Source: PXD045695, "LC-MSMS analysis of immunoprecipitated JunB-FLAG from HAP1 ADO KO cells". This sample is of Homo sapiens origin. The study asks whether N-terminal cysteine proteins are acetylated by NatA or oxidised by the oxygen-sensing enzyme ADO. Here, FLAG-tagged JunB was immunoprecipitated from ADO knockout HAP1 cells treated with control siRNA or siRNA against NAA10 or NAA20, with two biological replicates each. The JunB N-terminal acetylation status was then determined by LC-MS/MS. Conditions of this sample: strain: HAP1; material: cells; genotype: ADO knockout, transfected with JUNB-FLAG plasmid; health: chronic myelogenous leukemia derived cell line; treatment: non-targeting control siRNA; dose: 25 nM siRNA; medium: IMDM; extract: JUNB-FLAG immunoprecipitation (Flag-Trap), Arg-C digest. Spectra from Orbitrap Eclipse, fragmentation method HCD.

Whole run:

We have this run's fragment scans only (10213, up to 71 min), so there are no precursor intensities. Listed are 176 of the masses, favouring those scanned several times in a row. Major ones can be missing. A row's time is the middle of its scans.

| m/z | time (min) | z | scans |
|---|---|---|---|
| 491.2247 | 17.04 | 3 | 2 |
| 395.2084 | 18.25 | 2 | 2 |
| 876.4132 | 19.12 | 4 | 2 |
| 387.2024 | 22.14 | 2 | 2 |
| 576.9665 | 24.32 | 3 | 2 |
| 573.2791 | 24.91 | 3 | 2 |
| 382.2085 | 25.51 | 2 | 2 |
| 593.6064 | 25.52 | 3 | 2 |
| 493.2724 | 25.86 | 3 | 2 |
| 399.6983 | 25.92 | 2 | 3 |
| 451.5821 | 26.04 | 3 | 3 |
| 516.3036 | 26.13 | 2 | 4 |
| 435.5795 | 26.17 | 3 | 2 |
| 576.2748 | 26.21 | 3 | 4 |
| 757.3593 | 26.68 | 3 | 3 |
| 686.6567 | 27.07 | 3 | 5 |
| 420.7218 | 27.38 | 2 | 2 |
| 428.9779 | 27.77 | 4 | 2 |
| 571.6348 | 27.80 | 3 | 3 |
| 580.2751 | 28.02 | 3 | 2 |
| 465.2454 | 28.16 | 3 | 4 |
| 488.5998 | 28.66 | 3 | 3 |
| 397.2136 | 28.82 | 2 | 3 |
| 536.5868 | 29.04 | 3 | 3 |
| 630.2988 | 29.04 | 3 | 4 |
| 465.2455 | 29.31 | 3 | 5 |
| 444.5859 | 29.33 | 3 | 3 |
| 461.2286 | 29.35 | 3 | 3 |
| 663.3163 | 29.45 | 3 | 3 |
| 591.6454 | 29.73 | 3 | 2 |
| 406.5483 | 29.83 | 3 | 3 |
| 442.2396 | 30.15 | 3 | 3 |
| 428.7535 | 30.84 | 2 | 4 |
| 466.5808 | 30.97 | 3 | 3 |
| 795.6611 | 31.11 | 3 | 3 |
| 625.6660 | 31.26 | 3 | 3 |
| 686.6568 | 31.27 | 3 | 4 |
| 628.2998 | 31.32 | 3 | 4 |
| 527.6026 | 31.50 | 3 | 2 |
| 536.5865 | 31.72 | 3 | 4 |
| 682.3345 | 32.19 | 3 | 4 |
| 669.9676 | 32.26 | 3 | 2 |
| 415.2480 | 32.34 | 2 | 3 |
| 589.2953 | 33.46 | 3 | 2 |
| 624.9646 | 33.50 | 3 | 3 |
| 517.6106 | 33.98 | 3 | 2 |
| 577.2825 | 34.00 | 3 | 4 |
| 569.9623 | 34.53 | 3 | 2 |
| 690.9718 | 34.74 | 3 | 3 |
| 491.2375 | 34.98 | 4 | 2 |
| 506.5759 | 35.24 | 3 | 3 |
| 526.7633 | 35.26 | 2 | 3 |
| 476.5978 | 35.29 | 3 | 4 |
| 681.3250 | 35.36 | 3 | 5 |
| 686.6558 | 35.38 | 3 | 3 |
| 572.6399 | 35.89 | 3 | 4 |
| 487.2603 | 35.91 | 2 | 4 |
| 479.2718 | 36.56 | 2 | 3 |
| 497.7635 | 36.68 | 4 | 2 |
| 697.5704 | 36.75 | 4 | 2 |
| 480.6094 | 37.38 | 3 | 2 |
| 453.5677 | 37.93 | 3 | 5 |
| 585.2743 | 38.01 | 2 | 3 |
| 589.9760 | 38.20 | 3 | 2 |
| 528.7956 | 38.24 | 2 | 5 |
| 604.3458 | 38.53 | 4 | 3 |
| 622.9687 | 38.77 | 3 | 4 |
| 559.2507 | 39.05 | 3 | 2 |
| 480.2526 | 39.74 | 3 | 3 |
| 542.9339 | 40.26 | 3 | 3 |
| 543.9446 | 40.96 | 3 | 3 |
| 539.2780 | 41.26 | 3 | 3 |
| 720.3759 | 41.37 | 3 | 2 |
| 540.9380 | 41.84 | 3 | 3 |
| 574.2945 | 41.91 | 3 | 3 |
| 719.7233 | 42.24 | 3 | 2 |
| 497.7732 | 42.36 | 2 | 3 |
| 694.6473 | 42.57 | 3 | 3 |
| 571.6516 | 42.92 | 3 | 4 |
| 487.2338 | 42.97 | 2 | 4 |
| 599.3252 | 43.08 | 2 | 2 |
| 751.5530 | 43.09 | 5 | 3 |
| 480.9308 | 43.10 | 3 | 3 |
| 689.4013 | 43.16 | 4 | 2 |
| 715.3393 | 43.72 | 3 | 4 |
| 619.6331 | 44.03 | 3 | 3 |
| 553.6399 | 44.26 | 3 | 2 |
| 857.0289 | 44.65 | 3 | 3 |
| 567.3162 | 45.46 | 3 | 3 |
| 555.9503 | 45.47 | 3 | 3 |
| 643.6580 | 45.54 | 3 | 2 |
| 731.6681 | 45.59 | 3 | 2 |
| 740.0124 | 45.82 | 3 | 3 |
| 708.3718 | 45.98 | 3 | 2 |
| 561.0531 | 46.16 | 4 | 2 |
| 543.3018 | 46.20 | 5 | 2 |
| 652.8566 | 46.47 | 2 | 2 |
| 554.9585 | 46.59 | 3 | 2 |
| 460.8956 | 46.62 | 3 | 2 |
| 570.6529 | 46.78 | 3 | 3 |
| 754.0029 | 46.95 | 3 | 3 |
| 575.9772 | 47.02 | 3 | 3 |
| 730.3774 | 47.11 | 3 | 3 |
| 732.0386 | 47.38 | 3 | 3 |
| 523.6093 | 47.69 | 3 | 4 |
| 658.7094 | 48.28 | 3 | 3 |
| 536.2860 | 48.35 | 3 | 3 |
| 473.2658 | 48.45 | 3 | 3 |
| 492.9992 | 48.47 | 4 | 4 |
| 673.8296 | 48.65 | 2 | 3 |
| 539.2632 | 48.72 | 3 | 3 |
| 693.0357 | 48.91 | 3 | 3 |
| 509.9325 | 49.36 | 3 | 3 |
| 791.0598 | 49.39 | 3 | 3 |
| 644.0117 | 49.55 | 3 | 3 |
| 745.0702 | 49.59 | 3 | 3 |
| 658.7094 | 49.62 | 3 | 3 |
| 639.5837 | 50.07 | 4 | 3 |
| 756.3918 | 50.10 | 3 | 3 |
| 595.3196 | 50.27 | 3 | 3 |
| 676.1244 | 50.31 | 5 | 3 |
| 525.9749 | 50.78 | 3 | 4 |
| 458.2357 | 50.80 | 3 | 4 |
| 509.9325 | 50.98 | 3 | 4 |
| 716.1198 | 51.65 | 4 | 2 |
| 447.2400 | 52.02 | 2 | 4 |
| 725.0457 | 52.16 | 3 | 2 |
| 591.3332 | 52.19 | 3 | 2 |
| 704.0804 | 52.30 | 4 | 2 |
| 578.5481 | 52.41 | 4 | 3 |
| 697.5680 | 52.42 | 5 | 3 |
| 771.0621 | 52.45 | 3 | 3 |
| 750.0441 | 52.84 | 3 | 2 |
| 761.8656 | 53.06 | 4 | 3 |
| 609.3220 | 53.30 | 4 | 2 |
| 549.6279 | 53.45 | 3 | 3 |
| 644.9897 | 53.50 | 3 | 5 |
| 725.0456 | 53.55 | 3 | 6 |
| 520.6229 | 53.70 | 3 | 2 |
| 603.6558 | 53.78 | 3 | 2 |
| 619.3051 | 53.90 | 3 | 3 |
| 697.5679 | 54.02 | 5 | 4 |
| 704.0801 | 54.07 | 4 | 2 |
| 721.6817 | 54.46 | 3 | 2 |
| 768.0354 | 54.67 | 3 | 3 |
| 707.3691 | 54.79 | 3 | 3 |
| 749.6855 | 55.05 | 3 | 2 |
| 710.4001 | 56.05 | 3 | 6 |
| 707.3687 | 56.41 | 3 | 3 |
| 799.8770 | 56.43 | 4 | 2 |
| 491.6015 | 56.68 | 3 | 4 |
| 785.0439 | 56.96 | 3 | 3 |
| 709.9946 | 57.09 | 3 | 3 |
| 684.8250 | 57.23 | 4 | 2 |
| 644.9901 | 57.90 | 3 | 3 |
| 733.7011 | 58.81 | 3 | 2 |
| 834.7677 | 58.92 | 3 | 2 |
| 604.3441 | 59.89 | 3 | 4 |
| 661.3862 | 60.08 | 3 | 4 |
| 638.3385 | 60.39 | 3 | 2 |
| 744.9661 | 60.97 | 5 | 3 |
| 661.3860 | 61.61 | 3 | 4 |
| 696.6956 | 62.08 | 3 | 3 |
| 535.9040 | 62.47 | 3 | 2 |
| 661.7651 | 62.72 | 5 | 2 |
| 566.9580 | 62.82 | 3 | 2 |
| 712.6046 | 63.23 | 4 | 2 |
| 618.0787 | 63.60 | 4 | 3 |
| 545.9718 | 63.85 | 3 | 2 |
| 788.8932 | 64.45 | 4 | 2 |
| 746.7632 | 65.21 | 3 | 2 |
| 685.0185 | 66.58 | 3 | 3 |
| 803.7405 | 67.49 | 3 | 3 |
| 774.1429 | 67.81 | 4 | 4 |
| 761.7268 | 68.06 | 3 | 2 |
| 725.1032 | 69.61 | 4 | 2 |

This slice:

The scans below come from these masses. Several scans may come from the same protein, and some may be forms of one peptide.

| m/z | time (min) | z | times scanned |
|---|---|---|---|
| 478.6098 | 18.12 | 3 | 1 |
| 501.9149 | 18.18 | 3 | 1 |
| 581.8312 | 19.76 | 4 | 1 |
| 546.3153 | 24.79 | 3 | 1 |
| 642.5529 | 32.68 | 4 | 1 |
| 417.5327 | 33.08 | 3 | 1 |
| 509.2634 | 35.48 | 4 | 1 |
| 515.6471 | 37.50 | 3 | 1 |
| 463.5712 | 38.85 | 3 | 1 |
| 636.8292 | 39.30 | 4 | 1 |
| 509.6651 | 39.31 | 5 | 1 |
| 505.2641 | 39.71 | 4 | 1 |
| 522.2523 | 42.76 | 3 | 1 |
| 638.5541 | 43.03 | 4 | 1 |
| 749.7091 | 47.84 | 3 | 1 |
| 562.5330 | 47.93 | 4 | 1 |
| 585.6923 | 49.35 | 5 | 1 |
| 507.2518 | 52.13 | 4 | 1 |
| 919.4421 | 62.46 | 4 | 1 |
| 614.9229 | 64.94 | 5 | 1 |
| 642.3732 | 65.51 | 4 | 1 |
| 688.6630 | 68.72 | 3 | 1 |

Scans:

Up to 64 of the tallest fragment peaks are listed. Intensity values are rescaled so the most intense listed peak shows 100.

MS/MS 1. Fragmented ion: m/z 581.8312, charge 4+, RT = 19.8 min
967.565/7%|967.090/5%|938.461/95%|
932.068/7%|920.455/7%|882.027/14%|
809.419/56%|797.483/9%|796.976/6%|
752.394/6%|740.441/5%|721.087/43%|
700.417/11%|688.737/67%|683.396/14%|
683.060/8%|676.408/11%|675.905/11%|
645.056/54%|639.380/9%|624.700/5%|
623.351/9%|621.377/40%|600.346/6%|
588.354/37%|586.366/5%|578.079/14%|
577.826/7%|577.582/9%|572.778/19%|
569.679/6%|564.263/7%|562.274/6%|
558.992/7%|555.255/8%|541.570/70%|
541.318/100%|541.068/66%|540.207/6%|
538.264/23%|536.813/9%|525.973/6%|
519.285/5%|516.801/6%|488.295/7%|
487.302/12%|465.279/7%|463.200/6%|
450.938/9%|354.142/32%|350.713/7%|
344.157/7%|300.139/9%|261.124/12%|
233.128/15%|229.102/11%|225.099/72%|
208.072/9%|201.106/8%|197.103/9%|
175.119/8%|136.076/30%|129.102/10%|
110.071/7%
Candidate sequences: {"YPMAVGLNKGHKVTKNVSKPR": "99%"}
Marked peaks: {"imm. H": 110.071, "imm. Y": 136.076, "y1": 175.119, "a2": 233.128, "b2": 261.124, "int(PMA)": 300.139, "y6²⁺": 350.713, "y12³⁺": 450.938, "b4": 463.200, "y8²⁺": 465.279, "y4": 487.302, "y19⁴⁺": 516.801, "y20⁴⁺": 541.068, "y20⁴⁺ 13C": 541.318, "y20⁴⁺ 13C2": 541.570, "b5": 562.274, "precursor-NH3⁴⁺": 577.582, "y5": 586.366, "y16³⁺": 588.354, "y17³⁺": 621.377, "y18³⁺": 645.056, "y12²⁺": 675.905, "y12²⁺ 13C": 676.408, "y6-NH3": 683.396, "y19³⁺": 688.737, "y6": 700.417, "y20³⁺": 721.087, "y14²⁺": 796.976, "y14²⁺ 13C": 797.483, "y16²⁺": 882.027, "y18²⁺": 967.090}
Looks chimeric with: SHEGETAYIR/2 at m/z 581.78, with b2 225.099, b3 354.142, b5 540.207, y5 623.351, y6 752.394, y7 809.419, y8 938.461

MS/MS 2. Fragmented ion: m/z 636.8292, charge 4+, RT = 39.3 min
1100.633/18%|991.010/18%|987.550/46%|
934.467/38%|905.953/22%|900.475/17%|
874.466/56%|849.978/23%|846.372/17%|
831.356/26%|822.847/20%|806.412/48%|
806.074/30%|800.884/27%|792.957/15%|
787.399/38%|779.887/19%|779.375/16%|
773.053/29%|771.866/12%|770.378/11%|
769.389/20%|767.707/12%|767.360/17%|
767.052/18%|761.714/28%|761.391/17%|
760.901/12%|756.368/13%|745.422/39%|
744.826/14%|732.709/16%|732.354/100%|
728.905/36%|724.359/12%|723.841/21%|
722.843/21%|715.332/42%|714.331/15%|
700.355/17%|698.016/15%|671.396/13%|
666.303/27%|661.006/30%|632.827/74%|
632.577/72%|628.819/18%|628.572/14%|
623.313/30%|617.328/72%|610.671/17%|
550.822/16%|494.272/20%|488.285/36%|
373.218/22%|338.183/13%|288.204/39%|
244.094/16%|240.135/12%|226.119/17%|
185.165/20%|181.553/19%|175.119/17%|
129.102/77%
Candidate sequences: {"KVENEDMNKDQILLEKEAELR": "99%"}
Marked peaks: {"y1": 175.119, "int(EN)": 244.094, "y2": 288.204, "y6²⁺": 373.218, "y4": 488.285, "y8²⁺": 494.272, "y9²⁺": 550.822, "y15³⁺": 610.671, "y5": 617.328, "precursor-NH3⁴⁺": 632.577, "precursor-NH3⁴⁺ 13C": 632.827, "b11²⁺": 666.303, "y11²⁺": 671.396, "b12-NH3²⁺": 714.331, "b6": 715.332, "b12²⁺": 722.843, "y12²⁺": 728.905, "y6": 745.422, "b13-H2O²⁺": 770.378, "y19³⁺": 773.053, "b13²⁺": 779.375, "y13²⁺": 792.957, "y20³⁺": 806.074, "y20³⁺ 13C": 806.412, "b7": 846.372, "y14²⁺": 849.978, "y7": 874.466, "y8": 987.550, "y9": 1100.633}

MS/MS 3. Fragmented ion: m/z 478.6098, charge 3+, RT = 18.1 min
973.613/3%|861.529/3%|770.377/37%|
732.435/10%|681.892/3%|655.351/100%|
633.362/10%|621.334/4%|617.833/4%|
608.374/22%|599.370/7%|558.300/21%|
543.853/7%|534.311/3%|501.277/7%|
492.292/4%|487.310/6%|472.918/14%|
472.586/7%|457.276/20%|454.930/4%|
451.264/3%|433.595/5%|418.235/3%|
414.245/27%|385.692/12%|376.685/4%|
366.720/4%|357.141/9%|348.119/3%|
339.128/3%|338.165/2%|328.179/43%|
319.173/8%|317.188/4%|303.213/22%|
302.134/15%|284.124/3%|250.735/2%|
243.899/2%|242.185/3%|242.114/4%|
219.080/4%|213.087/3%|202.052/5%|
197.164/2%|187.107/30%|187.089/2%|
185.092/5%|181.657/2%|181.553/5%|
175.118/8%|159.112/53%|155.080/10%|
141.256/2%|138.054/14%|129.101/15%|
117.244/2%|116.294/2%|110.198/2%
Candidate sequences: {"AM(ox)ELLKVSKDKR": "99%"}
Marked peaks: {"b2-CH4SO": 155.080, "y1": 175.118, "b2": 219.080, "b3-CH4SO": 284.124, "y2": 303.213, "y5²⁺": 317.188, "b3": 348.119, "y6²⁺": 366.720, "y3": 418.235, "y11³⁺": 454.930, "precursor-CH4SO³⁺": 457.276, "y8²⁺": 487.310, "y9²⁺": 543.853, "y10-H2O²⁺": 599.370, "y10²⁺": 608.374, "y5": 633.362, "y11²⁺": 681.892, "y6": 732.435, "y8": 973.613}
Looks chimeric with: SVDPGSPAAR/2 at m/z 478.74, with b2 187.107, b3 302.134, y4 414.245, y5 501.277, y6 558.300, y7 655.351, y8 770.377

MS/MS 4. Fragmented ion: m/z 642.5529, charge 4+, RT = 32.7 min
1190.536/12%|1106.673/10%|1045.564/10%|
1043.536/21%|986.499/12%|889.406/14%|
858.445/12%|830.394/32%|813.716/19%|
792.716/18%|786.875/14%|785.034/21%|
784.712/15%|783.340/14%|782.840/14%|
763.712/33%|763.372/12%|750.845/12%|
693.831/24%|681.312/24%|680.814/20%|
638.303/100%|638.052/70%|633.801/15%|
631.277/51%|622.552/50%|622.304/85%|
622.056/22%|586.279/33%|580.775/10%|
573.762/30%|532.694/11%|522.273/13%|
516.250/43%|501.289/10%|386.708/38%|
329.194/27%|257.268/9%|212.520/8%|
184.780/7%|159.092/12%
Candidate sequences: {"QSGSFRVLQGM(ox)VDDGSDDRPAGTR": "90%"}
Marked peaks: {"y6²⁺": 329.194, "y7²⁺": 386.708, "y10²⁺": 516.250, "b10-NH3²⁺": 522.273, "y11²⁺": 573.762, "y12²⁺": 631.277, "precursor-H2O⁴⁺": 638.052, "precursor-NH3⁴⁺": 638.303, "y13²⁺": 680.814, "y13²⁺ 13C": 681.312, "y15-CH4SO²⁺": 750.845, "y15²⁺": 782.840, "y15²⁺ 13C": 783.340, "y22³⁺": 784.712, "y23³⁺": 813.716, "b8-NH3": 858.445, "b17-H2O²⁺": 889.406, "b10-NH3": 1043.536}

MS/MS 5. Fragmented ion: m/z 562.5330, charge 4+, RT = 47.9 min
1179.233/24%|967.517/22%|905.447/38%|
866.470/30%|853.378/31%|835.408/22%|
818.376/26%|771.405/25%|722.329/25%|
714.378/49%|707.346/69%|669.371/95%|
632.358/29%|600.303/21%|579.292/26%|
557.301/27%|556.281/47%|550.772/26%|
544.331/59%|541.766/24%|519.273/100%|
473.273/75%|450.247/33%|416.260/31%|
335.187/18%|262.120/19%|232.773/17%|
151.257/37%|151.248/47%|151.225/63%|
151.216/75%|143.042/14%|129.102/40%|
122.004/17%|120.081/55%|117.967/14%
Candidate sequences: {"QSEQQRETLAQLQQEFQR": "90%"}
Marked peaks: {"imm. F": 120.081, "y3": 450.247, "b9-H2O²⁺": 541.766, "b9²⁺": 550.772, "y4": 579.292, "y5": 707.346, "y6-NH3": 818.376, "y6": 835.408}

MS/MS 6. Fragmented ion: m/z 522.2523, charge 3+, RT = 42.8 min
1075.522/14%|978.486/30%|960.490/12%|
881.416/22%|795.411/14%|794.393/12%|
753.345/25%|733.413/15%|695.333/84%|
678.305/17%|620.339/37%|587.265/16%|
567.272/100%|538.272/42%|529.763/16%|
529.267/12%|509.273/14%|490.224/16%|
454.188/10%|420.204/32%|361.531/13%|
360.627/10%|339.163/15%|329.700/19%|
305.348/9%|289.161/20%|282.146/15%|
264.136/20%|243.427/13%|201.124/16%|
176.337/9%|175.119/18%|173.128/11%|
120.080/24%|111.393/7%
Candidate sequences: {"ISSDSPPSVQFMNR": "99%"}
Marked peaks: {"imm. F": 120.080, "a2": 173.128, "y1": 175.119, "b2": 201.124, "int(SPP-H2O)": 264.136, "int(SPP)": 282.146, "y2": 289.161, "y3": 420.204, "b5": 490.224, "int(PPSVQ)": 509.273, "y9-H2O²⁺": 529.267, "y9-NH3²⁺": 529.763, "y9²⁺": 538.272, "y4": 567.272, "b6": 587.265, "y5-NH3": 678.305, "y5": 695.333, "b8-H2O": 753.345, "y6": 794.393, "y8-H2O": 960.490, "y8": 978.486, "y9": 1075.522}

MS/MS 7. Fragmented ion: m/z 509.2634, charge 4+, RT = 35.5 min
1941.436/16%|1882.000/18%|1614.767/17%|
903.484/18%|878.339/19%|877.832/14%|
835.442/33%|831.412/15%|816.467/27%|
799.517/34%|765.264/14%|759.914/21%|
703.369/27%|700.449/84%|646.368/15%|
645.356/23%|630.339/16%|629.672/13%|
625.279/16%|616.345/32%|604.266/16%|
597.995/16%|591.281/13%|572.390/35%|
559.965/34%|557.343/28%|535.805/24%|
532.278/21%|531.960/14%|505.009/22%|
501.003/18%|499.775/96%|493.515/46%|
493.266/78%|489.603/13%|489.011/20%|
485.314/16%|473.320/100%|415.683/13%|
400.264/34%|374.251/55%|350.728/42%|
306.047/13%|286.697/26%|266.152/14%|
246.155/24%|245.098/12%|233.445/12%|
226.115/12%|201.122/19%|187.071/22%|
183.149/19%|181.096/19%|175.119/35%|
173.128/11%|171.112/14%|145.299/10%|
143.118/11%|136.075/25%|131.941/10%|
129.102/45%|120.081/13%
Candidate sequences: {"M(ox)PLC(cam)DKC(cam)GSGIVGAVVKAR": "99%"}
Marked peaks: {"y1": 175.119, "b2-CH4SO": 181.096, "b2": 245.098, "y2": 246.155, "y5²⁺": 286.697, "y7²⁺": 350.728, "y3": 374.251, "y8²⁺": 400.264, "y4": 473.320, "y10²⁺": 485.314, "precursor-CH4SO⁴⁺": 493.266, "precursor-CH4SO⁴⁺ 13C": 493.515, "precursor-NH3⁴⁺": 505.009, "y12²⁺": 557.343, "y5": 572.390, "y18³⁺": 629.672, "y7": 700.449, "y8": 799.517}

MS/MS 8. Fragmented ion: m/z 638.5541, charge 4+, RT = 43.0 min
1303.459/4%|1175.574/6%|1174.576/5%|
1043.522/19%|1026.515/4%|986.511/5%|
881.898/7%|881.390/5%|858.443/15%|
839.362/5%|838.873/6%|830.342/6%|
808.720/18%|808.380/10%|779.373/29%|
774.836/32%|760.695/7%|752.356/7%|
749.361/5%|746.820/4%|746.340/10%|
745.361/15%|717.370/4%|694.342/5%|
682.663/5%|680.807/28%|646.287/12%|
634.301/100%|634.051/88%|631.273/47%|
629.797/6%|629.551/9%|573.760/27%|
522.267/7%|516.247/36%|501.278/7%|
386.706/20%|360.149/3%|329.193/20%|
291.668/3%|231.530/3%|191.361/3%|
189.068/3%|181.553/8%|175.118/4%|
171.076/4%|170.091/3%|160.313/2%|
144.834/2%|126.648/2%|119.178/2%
Against scan 4, this peptide measures about 16.00 Da lighter. Shared peaks include that scan's y6²⁺, y7²⁺, y10²⁺, y11²⁺, y12²⁺ and y13²⁺. Shifted by that mass, divided by the ion's charge: that scan's y15²⁺ to 774.836, y22³⁺ to 779.373, y23³⁺ to 808.380.
Candidate sequences: {"QSGSFRVLQGMVDDGSDDRPAGTR": "99%"}
Marked peaks: {"y1": 175.118, "int(GM)": 189.068, "y6²⁺": 329.193, "b4": 360.149, "y7²⁺": 386.706, "y5": 501.278, "y10²⁺": 516.247, "b10-NH3²⁺": 522.267, "y11²⁺": 573.760, "y12²⁺": 631.273, "precursor-H2O⁴⁺": 634.051, "precursor-NH3⁴⁺": 634.301, "b6-NH3": 646.287, "y13²⁺": 680.807, "b13-H2O²⁺": 694.342, "b7-NH3": 745.361, "y15²⁺": 774.836, "y22³⁺": 779.373, "y23³⁺": 808.380, "y23³⁺ 13C": 808.720, "y16²⁺": 838.873, "b8-NH3": 858.443, "b17-H2O²⁺": 881.390, "b17-H2O²⁺ 13C": 881.898, "b9-NH3": 986.511, "b10-NH3": 1043.522, "b11-NH3": 1174.576, "b11-NH3 13C": 1175.574}

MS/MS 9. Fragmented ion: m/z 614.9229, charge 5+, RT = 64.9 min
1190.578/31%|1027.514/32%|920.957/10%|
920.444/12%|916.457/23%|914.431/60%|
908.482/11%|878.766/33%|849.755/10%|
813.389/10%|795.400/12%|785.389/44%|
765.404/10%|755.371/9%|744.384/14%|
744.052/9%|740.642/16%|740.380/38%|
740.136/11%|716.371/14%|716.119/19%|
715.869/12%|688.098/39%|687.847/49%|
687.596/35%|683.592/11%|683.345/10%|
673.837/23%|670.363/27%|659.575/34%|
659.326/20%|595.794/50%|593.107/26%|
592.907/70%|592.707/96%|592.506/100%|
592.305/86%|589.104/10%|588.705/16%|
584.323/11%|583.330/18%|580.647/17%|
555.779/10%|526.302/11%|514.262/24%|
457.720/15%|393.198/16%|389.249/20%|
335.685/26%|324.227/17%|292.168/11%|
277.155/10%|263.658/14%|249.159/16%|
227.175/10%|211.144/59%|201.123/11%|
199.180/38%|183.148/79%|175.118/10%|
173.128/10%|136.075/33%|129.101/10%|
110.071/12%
Candidate sequences: {"IPLLSDLTHQISKDYGVYLEDSGHTLR": "99%"}
Marked peaks: {"imm. H": 110.071, "imm. Y": 136.075, "int(LS-CO)": 173.128, "y1": 175.118, "a2": 183.148, "int(LL-CO)": 199.180, "int(LS)": 201.123, "b2": 211.144, "int(LL)": 227.175, "int(YL-CO)": 249.159, "y4²⁺": 263.658, "int(YL)": 277.155, "y5²⁺": 292.168, "b3": 324.227, "y6²⁺": 335.685, "y3": 389.249, "y7²⁺": 393.198, "y8²⁺": 457.720, "y9²⁺": 514.262, "y5": 583.330, "y26⁵⁺": 592.305, "y26⁵⁺ 13C": 592.506, "y26⁵⁺ 13C2": 592.707, "y26⁵⁺ 13C3": 592.907, "y10²⁺": 595.794, "y6": 670.363, "y12²⁺": 673.837, "y13²⁺": 755.371, "y7": 785.389, "y22³⁺": 849.755, "y23³⁺": 878.766, "y8": 914.431, "y24³⁺": 916.457, "y16²⁺": 920.444, "y9": 1027.514, "y10": 1190.578}

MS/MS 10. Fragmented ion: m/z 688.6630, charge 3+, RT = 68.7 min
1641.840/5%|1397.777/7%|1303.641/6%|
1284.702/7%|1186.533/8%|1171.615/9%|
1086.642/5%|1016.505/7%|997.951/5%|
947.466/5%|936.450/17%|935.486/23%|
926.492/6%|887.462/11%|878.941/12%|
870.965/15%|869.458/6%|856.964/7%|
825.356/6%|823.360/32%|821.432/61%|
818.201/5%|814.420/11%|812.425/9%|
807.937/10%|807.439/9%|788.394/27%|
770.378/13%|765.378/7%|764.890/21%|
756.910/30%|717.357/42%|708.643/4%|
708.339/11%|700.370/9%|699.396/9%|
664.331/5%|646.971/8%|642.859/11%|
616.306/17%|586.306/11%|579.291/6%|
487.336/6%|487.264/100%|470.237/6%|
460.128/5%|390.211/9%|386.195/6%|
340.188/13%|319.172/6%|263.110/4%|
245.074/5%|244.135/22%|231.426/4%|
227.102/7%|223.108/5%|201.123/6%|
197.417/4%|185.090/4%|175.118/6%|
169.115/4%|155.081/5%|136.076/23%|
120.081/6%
Candidate sequences: {"DC(cam)FKTIISYIDEQFER": "90%"}
Marked peaks: {"imm. F": 120.081, "imm. Y": 136.076, "y1": 175.118, "y4": 579.291, "y5": 708.339, "y13-H2O²⁺": 812.425, "y13²⁺": 821.432, "y6": 823.360, "y7": 936.450, "b8-H2O": 947.466, "y9": 1186.533, "y13": 1641.840}

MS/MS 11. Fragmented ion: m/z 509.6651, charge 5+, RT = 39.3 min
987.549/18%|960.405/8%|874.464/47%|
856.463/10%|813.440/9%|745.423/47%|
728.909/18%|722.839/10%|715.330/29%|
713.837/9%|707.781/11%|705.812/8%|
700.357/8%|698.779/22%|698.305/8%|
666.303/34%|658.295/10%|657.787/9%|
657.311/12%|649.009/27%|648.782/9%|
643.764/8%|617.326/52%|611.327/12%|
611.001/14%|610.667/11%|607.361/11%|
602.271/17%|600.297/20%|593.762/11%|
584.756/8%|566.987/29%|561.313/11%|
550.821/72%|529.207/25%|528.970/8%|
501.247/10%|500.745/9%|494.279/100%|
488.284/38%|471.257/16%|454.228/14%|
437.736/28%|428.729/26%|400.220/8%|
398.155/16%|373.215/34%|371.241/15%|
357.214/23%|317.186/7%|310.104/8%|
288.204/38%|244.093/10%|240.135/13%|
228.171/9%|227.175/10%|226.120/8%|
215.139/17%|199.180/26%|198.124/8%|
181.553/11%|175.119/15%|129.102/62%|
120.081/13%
The same neutral mass as scan 2, at another charge and at about the same time. Shared peaks include scan 2's y6, y6²⁺, y7, y8, y8²⁺, y9²⁺, y12²⁺ and y15³⁺.
Candidate sequences: {"KVENEDMNKDQILLEKEAELR": "99%"}
Marked peaks: {"y1": 175.119, "int(IL-CO)": 199.180, "int(IL)": 227.175, "b2": 228.171, "int(EN)": 244.093, "y2": 288.204, "b3": 357.214, "y6²⁺": 373.215, "y3-NH3": 400.220, "y7-H2O²⁺": 428.729, "y7²⁺": 437.736, "b4-NH3": 454.228, "b4": 471.257, "y4": 488.284, "y8²⁺": 494.279, "y13³⁺": 528.970, "y9²⁺": 550.821, "y14³⁺": 566.987, "b10-NH3²⁺": 593.762, "b5": 600.297, "b10²⁺": 602.271, "y10²⁺": 607.361, "y15³⁺": 610.667, "y15³⁺ 13C": 611.001, "y5": 617.326, "y16³⁺": 649.009, "b11-NH3²⁺": 657.787, "b11²⁺": 666.303, "b6-NH3": 698.305, "b12-H2O²⁺": 713.837, "b6": 715.330, "b12²⁺": 722.839, "y12²⁺": 728.909, "y6": 745.423, "y7-H2O": 856.463, "y7": 874.464, "b8": 960.405, "y8": 987.549}

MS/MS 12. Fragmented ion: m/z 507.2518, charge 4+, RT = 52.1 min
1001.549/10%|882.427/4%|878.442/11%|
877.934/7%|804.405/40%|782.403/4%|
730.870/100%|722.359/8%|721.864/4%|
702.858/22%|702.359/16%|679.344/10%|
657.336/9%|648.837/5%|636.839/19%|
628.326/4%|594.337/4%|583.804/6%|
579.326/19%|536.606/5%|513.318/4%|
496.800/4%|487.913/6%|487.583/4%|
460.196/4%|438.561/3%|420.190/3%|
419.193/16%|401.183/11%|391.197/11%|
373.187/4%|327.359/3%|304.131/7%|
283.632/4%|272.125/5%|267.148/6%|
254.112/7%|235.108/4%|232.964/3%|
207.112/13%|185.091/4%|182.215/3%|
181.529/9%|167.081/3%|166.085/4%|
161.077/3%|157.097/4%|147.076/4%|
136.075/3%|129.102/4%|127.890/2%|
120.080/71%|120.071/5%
Candidate sequences: {"PSSFFGMDRPPKLRDEF": "90%"}
Marked peaks: {"imm. F": 120.080, "a2": 157.097, "y1": 166.085, "b2-H2O": 167.081, "b2": 185.091, "int(SF-CO)": 207.112, "int(SF)": 235.108, "b3-H2O": 254.112, "b3": 272.125, "y4²⁺": 283.632, "a4": 391.197, "b4-H2O": 401.183, "b4": 419.193, "int(GMDR)": 460.196, "b13³⁺": 487.583, "b13³⁺ 13C": 487.913, "int(KLRD)": 513.318, "y13³⁺": 536.606, "y9²⁺": 579.326, "y10-NH3²⁺": 628.326, "y10²⁺": 636.839, "y5": 679.344, "y11²⁺": 702.359, "y11²⁺ 13C": 702.858, "b13-H2O²⁺": 721.864, "b13-NH3²⁺": 722.359, "b13²⁺": 730.870, "y13²⁺": 804.405, "y14²⁺": 877.934, "y14²⁺ 13C": 878.442, "y8": 1001.549}

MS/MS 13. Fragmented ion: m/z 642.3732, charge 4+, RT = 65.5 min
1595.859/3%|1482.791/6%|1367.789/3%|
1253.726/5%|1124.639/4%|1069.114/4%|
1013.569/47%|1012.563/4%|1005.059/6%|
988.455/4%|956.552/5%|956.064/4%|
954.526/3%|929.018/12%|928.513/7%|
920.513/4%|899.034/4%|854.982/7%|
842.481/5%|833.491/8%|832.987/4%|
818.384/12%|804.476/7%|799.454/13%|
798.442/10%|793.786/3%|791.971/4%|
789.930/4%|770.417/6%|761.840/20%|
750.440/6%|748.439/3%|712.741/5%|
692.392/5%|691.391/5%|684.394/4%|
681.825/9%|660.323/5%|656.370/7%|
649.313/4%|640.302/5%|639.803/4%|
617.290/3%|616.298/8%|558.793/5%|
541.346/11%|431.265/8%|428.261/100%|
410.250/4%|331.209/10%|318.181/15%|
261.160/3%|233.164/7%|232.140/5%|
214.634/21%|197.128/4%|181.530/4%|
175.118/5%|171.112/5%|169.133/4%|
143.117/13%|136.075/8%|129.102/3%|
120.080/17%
Candidate sequences: {"GLFIIDDKGILRQITLNDLPVGR": "99%"}
Marked peaks: {"imm. F": 120.080, "a2": 143.117, "int(PV-CO)": 169.133, "b2": 171.112, "y1": 175.118, "int(PV)": 197.128, "y4²⁺": 214.634, "y2": 232.140, "int(LF-CO)": 233.164, "int(LF)": 261.160, "b3": 318.181, "y3": 331.209, "y4-H2O": 410.250, "y4": 428.261, "b4": 431.265, "y5": 541.346, "y6": 656.370, "y12²⁺": 691.391, "y19³⁺": 712.741, "y20³⁺": 750.440, "y7": 770.417, "b14²⁺": 791.971, "y21³⁺": 799.454, "y14²⁺": 804.476, "y15²⁺": 832.987, "b15-H2O²⁺": 833.491, "b15²⁺": 842.481, "b16²⁺": 899.034, "b17²⁺": 956.064, "b18-NH3²⁺": 1005.059, "b18²⁺": 1013.569}

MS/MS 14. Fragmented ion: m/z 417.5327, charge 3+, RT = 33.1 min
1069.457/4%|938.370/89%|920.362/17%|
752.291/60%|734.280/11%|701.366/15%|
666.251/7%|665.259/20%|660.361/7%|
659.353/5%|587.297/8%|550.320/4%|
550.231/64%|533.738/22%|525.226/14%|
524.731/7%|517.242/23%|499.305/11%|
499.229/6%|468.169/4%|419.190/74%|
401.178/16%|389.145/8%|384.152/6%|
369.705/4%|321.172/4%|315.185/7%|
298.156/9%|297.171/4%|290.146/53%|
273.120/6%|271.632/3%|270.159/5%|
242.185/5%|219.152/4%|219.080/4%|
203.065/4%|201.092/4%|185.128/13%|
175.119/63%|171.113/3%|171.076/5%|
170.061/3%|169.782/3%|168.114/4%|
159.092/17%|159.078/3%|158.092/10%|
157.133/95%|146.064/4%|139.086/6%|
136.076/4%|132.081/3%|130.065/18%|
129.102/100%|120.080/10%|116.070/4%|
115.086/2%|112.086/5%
Candidate sequences: {"AIKWSDMEDR": "99%"}
Marked peaks: {"imm. R-NH3": 112.086, "a2": 157.133, "y1-NH3": 158.092, "imm. W": 159.092, "y1": 175.119, "b2": 185.128, "y3-H2O²⁺": 201.092, "int(SD)": 203.065, "int(IK)": 242.185, "y2-NH3": 273.120, "y2": 290.146, "int(KW)": 315.185, "int(WSD)": 389.145, "y3-H2O": 401.178, "y3": 419.190, "b4": 499.305, "int(KWSD)": 517.242, "y8-H2O²⁺": 524.731, "y8-NH3²⁺": 525.226, "y8²⁺": 533.738, "y4": 550.231, "y5": 665.259, "b6": 701.366, "y6-H2O": 734.280, "y6": 752.291, "y7-H2O": 920.362, "y7": 938.370}

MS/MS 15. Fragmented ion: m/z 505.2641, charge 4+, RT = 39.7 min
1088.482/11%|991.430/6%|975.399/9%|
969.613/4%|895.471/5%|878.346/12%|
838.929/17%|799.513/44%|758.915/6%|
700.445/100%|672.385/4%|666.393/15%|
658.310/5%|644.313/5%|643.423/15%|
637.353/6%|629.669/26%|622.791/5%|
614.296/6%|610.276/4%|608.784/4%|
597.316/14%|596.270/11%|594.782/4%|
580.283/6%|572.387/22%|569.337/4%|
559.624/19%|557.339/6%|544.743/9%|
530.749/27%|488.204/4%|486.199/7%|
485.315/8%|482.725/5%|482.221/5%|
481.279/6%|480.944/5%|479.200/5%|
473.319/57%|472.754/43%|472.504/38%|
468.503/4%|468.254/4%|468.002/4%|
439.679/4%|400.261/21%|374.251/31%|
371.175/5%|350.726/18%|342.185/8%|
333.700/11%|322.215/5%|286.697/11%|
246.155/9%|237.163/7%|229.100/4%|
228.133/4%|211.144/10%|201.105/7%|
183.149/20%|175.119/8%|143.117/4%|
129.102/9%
Relative to scan 7, this peptide measures about 16.00 Da lighter. Recurring here: that scan's y5²⁺, y7, y7²⁺, y8, y8²⁺, y10²⁺, y12²⁺ and y18³⁺. Shifted by that mass: that scan's b2 to 229.100.
Candidate sequences: {"MPLC(cam)DKC(cam)GSGIVGAVVKAR": "99%"}
Marked peaks: {"y1": 175.119, "int(PL-CO)": 183.149, "a2": 201.105, "int(PL)": 211.144, "int(VGA)": 228.133, "b2": 229.100, "y4²⁺": 237.163, "y2": 246.155, "y5²⁺": 286.697, "y6²⁺": 322.215, "b3": 342.185, "y7²⁺": 350.726, "int(PLC(cam))": 371.175, "y3": 374.251, "y8²⁺": 400.261, "y18⁴⁺": 472.504, "y18⁴⁺ 13C": 472.754, "y4": 473.319, "y10²⁺": 485.315, "int(PLC(cam)D)": 486.199, "y12²⁺": 557.339, "y16³⁺": 559.624, "y5": 572.387, "y17³⁺": 597.316, "int(PLC(cam)DK)": 614.296, "y18³⁺": 629.669, "y13²⁺": 637.353, "y6": 643.423, "y7": 700.445, "y15²⁺": 758.915, "y8": 799.513, "y16²⁺": 838.929, "y17²⁺": 895.471, "y10": 969.613}

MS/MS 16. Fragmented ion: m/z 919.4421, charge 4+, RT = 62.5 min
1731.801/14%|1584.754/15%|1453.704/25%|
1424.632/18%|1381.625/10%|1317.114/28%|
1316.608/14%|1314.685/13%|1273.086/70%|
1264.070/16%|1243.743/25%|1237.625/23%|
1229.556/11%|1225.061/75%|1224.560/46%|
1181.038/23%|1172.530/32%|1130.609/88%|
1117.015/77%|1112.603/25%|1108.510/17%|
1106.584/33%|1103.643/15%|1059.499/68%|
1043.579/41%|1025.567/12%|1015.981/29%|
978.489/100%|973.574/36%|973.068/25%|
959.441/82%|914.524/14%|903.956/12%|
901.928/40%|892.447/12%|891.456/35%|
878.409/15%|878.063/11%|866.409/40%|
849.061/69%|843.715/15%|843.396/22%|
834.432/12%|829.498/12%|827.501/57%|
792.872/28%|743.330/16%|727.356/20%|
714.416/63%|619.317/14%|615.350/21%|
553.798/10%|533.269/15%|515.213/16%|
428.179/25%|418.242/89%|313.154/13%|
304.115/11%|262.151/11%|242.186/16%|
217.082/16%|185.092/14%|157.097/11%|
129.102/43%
Candidate sequences: {"LKASSQVLSESPSQDSLDAFMSEMKSGSTLDGVSR": "99%"}
Marked peaks: {"int(GV-CO)": 129.102, "int(GV)": 157.097, "int(SP)": 185.092, "int(SE)": 217.082, "b2": 242.186, "y2": 262.151, "int(SES)": 304.115, "int(PSQ)": 313.154, "y4": 418.242, "int(PSQD)": 428.179, "int(PSQDS)": 515.213, "y5": 533.269, "y11²⁺": 553.798, "b6": 615.350, "y12²⁺": 619.317, "b7": 714.416, "y14²⁺": 727.356, "y15²⁺": 792.872, "b8": 827.501, "y8": 834.432, "y24³⁺": 849.061, "y16²⁺": 866.409, "y25³⁺": 878.063, "y9": 891.456, "y17²⁺": 901.928, "b9": 914.524, "y18²⁺": 959.441, "y10": 978.489, "y19²⁺": 1015.981, "b10-H2O": 1025.567, "b10": 1043.579, "y20²⁺": 1059.499, "y11": 1106.584, "y21-NH3²⁺": 1108.510, "b11-H2O": 1112.603, "y21²⁺": 1117.015, "b11": 1130.609, "y22-NH3²⁺": 1172.530, "y22²⁺": 1181.038, "y23²⁺": 1224.560, "y23²⁺ 13C": 1225.061, "y12": 1237.625, "y24-H2O²⁺": 1264.070, "y24²⁺": 1273.086, "b13": 1314.685, "y25²⁺": 1316.608, "y25²⁺ 13C": 1317.114, "y27²⁺": 1424.632, "y14": 1453.704, "y15": 1584.754, "y16": 1731.801}

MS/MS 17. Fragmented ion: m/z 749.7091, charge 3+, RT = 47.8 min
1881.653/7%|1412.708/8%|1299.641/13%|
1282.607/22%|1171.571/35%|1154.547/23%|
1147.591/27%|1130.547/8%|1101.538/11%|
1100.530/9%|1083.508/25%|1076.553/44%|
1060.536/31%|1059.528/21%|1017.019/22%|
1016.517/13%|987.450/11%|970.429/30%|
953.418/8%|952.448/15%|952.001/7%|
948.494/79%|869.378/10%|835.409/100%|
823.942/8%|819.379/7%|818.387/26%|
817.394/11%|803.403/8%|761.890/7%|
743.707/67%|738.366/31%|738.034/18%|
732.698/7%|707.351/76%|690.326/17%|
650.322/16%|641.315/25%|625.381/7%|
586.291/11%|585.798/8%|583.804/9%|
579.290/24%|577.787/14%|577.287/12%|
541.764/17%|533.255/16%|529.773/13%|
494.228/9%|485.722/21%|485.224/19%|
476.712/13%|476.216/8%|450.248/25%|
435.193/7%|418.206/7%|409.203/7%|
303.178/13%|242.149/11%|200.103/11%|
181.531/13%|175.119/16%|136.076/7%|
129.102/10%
The same neutral mass as scan 5, in a different charge state and at about the same time. The peaks in common include that scan's y3, y4, y5 and y6.
Candidate sequences: {"QSEQQRETLAQLQQEFQR": "99%"}
Marked peaks: {"y1": 175.119, "int(AQ)": 200.103, "int(QL)": 242.149, "y2": 303.178, "y6-H2O²⁺": 409.203, "y6²⁺": 418.206, "b7-NH3²⁺": 435.193, "y3": 450.248, "b8-H2O²⁺": 485.224, "b8-NH3²⁺": 485.722, "b8²⁺": 494.228, "y8-H2O²⁺": 529.773, "b9-H2O²⁺": 541.764, "b10-H2O²⁺": 577.287, "b10-NH3²⁺": 577.787, "y4": 579.290, "b10²⁺": 586.291, "b11-H2O²⁺": 641.315, "b11²⁺": 650.322, "y5-NH3": 690.326, "y5": 707.351, "precursor-H2O³⁺": 743.707, "b13-H2O²⁺": 761.890, "y6-H2O": 817.394, "y6-NH3": 818.387, "y13²⁺": 823.942, "y6": 835.409, "b7-NH3": 869.378, "y7": 948.494, "y15²⁺": 952.001, "b8-NH3": 970.429, "b8": 987.450, "y16²⁺": 1016.517, "y16²⁺ 13C": 1017.019, "y8-NH3": 1059.528, "y8": 1076.553, "b9-NH3": 1083.508, "b9": 1100.530, "b9 13C": 1101.538, "y9-NH3": 1130.547, "y9": 1147.591, "b10-NH3": 1154.547, "b10": 1171.571, "b11-NH3": 1282.607, "b11": 1299.641, "b12": 1412.708}

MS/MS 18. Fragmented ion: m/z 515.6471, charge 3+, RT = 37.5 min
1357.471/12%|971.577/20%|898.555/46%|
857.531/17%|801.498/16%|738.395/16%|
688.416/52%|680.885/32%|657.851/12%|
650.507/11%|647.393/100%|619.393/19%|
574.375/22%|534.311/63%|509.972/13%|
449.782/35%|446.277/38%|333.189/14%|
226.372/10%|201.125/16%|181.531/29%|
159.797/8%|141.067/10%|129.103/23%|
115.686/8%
Candidate sequences: {"RYTIIPLNKISAR": "99%"}
Marked peaks: {"int(IS)": 201.125, "y3": 333.189, "y4": 446.277, "y8²⁺": 449.782, "precursor-NH3³⁺": 509.972, "b4": 534.311, "y5": 574.375, "b5": 647.393, "y6": 688.416, "y7": 801.498, "b7": 857.531, "y8": 898.555, "b8": 971.577}

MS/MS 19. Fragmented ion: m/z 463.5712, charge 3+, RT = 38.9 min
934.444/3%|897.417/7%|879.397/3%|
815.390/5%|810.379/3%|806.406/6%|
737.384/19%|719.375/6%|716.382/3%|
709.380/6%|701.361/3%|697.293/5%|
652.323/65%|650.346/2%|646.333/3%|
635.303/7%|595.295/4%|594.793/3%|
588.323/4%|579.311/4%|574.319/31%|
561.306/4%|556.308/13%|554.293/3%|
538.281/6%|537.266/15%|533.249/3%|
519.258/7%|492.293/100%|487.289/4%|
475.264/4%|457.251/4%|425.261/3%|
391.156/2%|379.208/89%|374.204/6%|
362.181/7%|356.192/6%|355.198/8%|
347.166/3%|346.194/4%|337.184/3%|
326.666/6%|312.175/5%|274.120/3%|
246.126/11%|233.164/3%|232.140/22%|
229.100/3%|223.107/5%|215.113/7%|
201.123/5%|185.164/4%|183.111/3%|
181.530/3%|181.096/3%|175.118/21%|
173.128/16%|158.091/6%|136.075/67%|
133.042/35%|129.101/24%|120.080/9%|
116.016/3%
Candidate sequences: {"SLKGTSYC(cam)LFGR": "99%"}
Marked peaks: {"imm. F": 120.080, "imm. C(cam)": 133.042, "imm. Y": 136.075, "y1-NH3": 158.091, "a2": 173.128, "y1": 175.118, "b2-H2O": 183.111, "b2": 201.123, "y2-NH3": 215.113, "y2": 232.140, "int(C(cam)L-CO)": 246.126, "int(C(cam)L)": 274.120, "y5²⁺": 326.666, "y3-NH3": 362.181, "int(KGTS)": 374.204, "y3": 379.208, "y4-NH3": 475.264, "b5": 487.289, "y4": 492.293, "b6-H2O": 556.308, "b6": 574.319, "y10²⁺": 594.793, "y10²⁺ 13C": 595.295, "y5-NH3": 635.303, "y5": 652.323, "b7-H2O": 719.375, "b7": 737.384, "y6": 815.390, "b8-H2O": 879.397, "b8": 897.417}

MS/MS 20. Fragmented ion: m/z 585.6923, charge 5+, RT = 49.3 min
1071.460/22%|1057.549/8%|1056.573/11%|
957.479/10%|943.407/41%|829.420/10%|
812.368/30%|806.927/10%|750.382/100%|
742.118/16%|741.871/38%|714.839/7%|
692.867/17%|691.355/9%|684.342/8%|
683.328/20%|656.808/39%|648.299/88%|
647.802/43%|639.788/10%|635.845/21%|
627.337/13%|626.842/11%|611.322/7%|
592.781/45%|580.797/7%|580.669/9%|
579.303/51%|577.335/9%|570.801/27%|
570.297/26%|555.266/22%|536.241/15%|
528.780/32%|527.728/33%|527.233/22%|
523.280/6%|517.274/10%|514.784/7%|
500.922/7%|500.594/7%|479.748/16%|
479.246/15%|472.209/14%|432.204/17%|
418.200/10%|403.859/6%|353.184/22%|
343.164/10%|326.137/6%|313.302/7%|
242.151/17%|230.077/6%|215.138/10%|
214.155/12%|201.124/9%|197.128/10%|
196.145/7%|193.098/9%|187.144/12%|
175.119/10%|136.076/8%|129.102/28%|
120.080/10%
Candidate sequences: {"KEVTSHFQVTLNDIQLQMEQHNER": "99%"}
Marked peaks: {"imm. F": 120.080, "y1": 175.119, "int(TL-CO)": 187.144, "int(TL-H2O)": 197.128, "int(VT)": 201.124, "int(IQ-CO)": 214.155, "int(TL)": 215.138, "int(ND)": 230.077, "int(IQ)": 242.151, "int(LND)": 343.164, "y3": 418.200, "y7²⁺": 472.209, "b8²⁺": 479.246, "b8²⁺ 13C": 479.748, "b13³⁺": 500.594, "y8-H2O²⁺": 527.233, "y8-NH3²⁺": 527.728, "b9²⁺": 528.780, "y8²⁺": 536.241, "y4": 555.266, "b10-H2O²⁺": 570.297, "b10-H2O²⁺ 13C": 570.801, "b10²⁺": 579.303, "y9²⁺": 592.781, "b11-H2O²⁺": 626.842, "b11-NH3²⁺": 627.337, "b11²⁺": 635.845, "y10-H2O²⁺": 647.802, "y10-NH3²⁺": 648.299, "y10²⁺": 656.808, "y5": 683.328, "b12²⁺": 692.867, "b13-NH3²⁺": 741.871, "b13²⁺": 750.382, "b14²⁺": 806.927, "y6": 812.368, "b7": 829.420, "y7": 943.407, "b8": 957.479, "y8": 1071.460}

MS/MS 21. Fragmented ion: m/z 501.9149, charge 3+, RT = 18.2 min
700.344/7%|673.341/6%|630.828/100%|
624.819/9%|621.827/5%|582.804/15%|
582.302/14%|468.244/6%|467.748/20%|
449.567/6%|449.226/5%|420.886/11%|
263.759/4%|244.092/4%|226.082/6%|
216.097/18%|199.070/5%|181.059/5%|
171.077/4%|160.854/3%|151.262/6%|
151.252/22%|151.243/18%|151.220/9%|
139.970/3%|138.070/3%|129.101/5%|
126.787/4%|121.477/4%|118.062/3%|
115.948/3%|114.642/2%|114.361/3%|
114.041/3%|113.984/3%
Candidate sequences: {"NEPTQPRQSGSFR": "90%"}
Marked peaks: {"a2": 216.097, "b2-H2O": 226.082, "b2": 244.092, "y11³⁺": 420.886, "y8²⁺": 467.748, "y10²⁺": 582.302, "y10²⁺ 13C": 582.804, "y11-H2O²⁺": 621.827, "y11²⁺": 630.828}

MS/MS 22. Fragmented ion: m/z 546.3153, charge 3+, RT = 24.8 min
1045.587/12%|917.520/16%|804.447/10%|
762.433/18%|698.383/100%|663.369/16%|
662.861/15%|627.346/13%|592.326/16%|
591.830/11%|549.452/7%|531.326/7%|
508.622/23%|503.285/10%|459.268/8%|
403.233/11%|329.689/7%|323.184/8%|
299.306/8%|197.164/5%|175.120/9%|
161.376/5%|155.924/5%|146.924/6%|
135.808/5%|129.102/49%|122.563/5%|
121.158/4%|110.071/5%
Candidate sequences: {"IKAAAHQLC(cam)LKIDR": "99%"}
Marked peaks: {"imm. H": 110.071, "y1": 175.120, "y3": 403.233, "y7²⁺": 459.268, "y13³⁺": 508.622, "y4": 531.326, "y9²⁺": 591.830, "y9²⁺ 13C": 592.326, "y10²⁺": 627.346, "y11²⁺": 662.861, "y12²⁺": 698.383, "y13²⁺": 762.433, "y6": 804.447, "y7": 917.520, "y8": 1045.587}

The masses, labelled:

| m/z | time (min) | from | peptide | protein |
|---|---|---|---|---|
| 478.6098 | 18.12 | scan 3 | AM(ox)ELLKVSKDKR | RPL36 |
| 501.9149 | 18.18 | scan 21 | NEPTQPRQSGSFR | PDLIM3 |
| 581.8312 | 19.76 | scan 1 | YPMAVGLNKGHKVTKNVSKPR | RPL36 |
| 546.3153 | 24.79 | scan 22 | IKAAAHQLC(cam)LKIDR | PDLIM3 |
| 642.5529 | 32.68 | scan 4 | QSGSFRVLQGM(ox)VDDGSDDRPAGTR | PDLIM3 |
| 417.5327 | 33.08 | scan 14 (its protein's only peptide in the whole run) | AIKWSDMEDR | GCNT2 (rests on one peptide) |
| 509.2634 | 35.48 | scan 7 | M(ox)PLC(cam)DKC(cam)GSGIVGAVVKAR | PDLIM3 |
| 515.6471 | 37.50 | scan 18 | RYTIIPLNKISAR | SMC2 |
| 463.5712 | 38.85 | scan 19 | SLKGTSYC(cam)LFGR | SLC4A1AP |
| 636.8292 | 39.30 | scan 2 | KVENEDMNKDQILLEKEAELR | SEPTIN2 |
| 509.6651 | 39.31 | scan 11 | KVENEDMNKDQILLEKEAELR | SEPTIN2 |
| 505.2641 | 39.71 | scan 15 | MPLC(cam)DKC(cam)GSGIVGAVVKAR | PDLIM3 |
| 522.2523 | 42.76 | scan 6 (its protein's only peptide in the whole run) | ISSDSPPSVQFMNR | CXCL16 (rests on one peptide) |
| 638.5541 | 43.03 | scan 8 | QSGSFRVLQGMVDDGSDDRPAGTR | PDLIM3 |
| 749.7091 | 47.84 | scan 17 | QSEQQRETLAQLQQEFQR | PFDN6 |
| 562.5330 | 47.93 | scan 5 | QSEQQRETLAQLQQEFQR | PFDN6 |
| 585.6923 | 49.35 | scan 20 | KEVTSHFQVTLNDIQLQMEQHNER | TXLNA |
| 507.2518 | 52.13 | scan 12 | PSSFFGMDRPPKLRDEF | - |
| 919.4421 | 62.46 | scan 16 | LKASSQVLSESPSQDSLDAFMSEMKSGSTLDGVSR | SLC4A1AP |
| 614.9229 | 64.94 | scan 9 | IPLLSDLTHQISKDYGVYLEDSGHTLR | PRDX4 |
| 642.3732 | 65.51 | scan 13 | GLFIIDDKGILRQITLNDLPVGR | PRDX4 |
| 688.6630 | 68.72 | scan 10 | DC(cam)FKTIISYIDEQFER | SEPTIN2 |

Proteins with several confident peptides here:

- Scans 1 and 3: 2 peptides of Large ribosomal subunit protein eL36 (RPL36, Q9Y3U8). These scans cover residues 5-25 and 57-68 of its 105 residues.
- Scans 2, 10 and 11: 2 peptides of Septin-2 (SEPTIN2, Q15019). These scans cover residues 113-128 and 310-330 of its 361 residues.
- Scans 4, 7, 8, 15, 21 and 22: 4 peptides of PDZ and LIM domain protein 3 (PDLIM3, Q53GG5). These scans cover residues 69-82, 242-272 and 291-309 of its 364 residues.
- Scans 9 and 13: 2 peptides of Peroxiredoxin-4 (PRDX4, Q13162). These scans cover residues 174-223 of its 271 residues.
- Scans 16 and 19: 2 peptides of Kanadaptin (SLC4A1AP, Q9BWU0). These scans cover residues 128-139 and 466-500 of its 742 residues.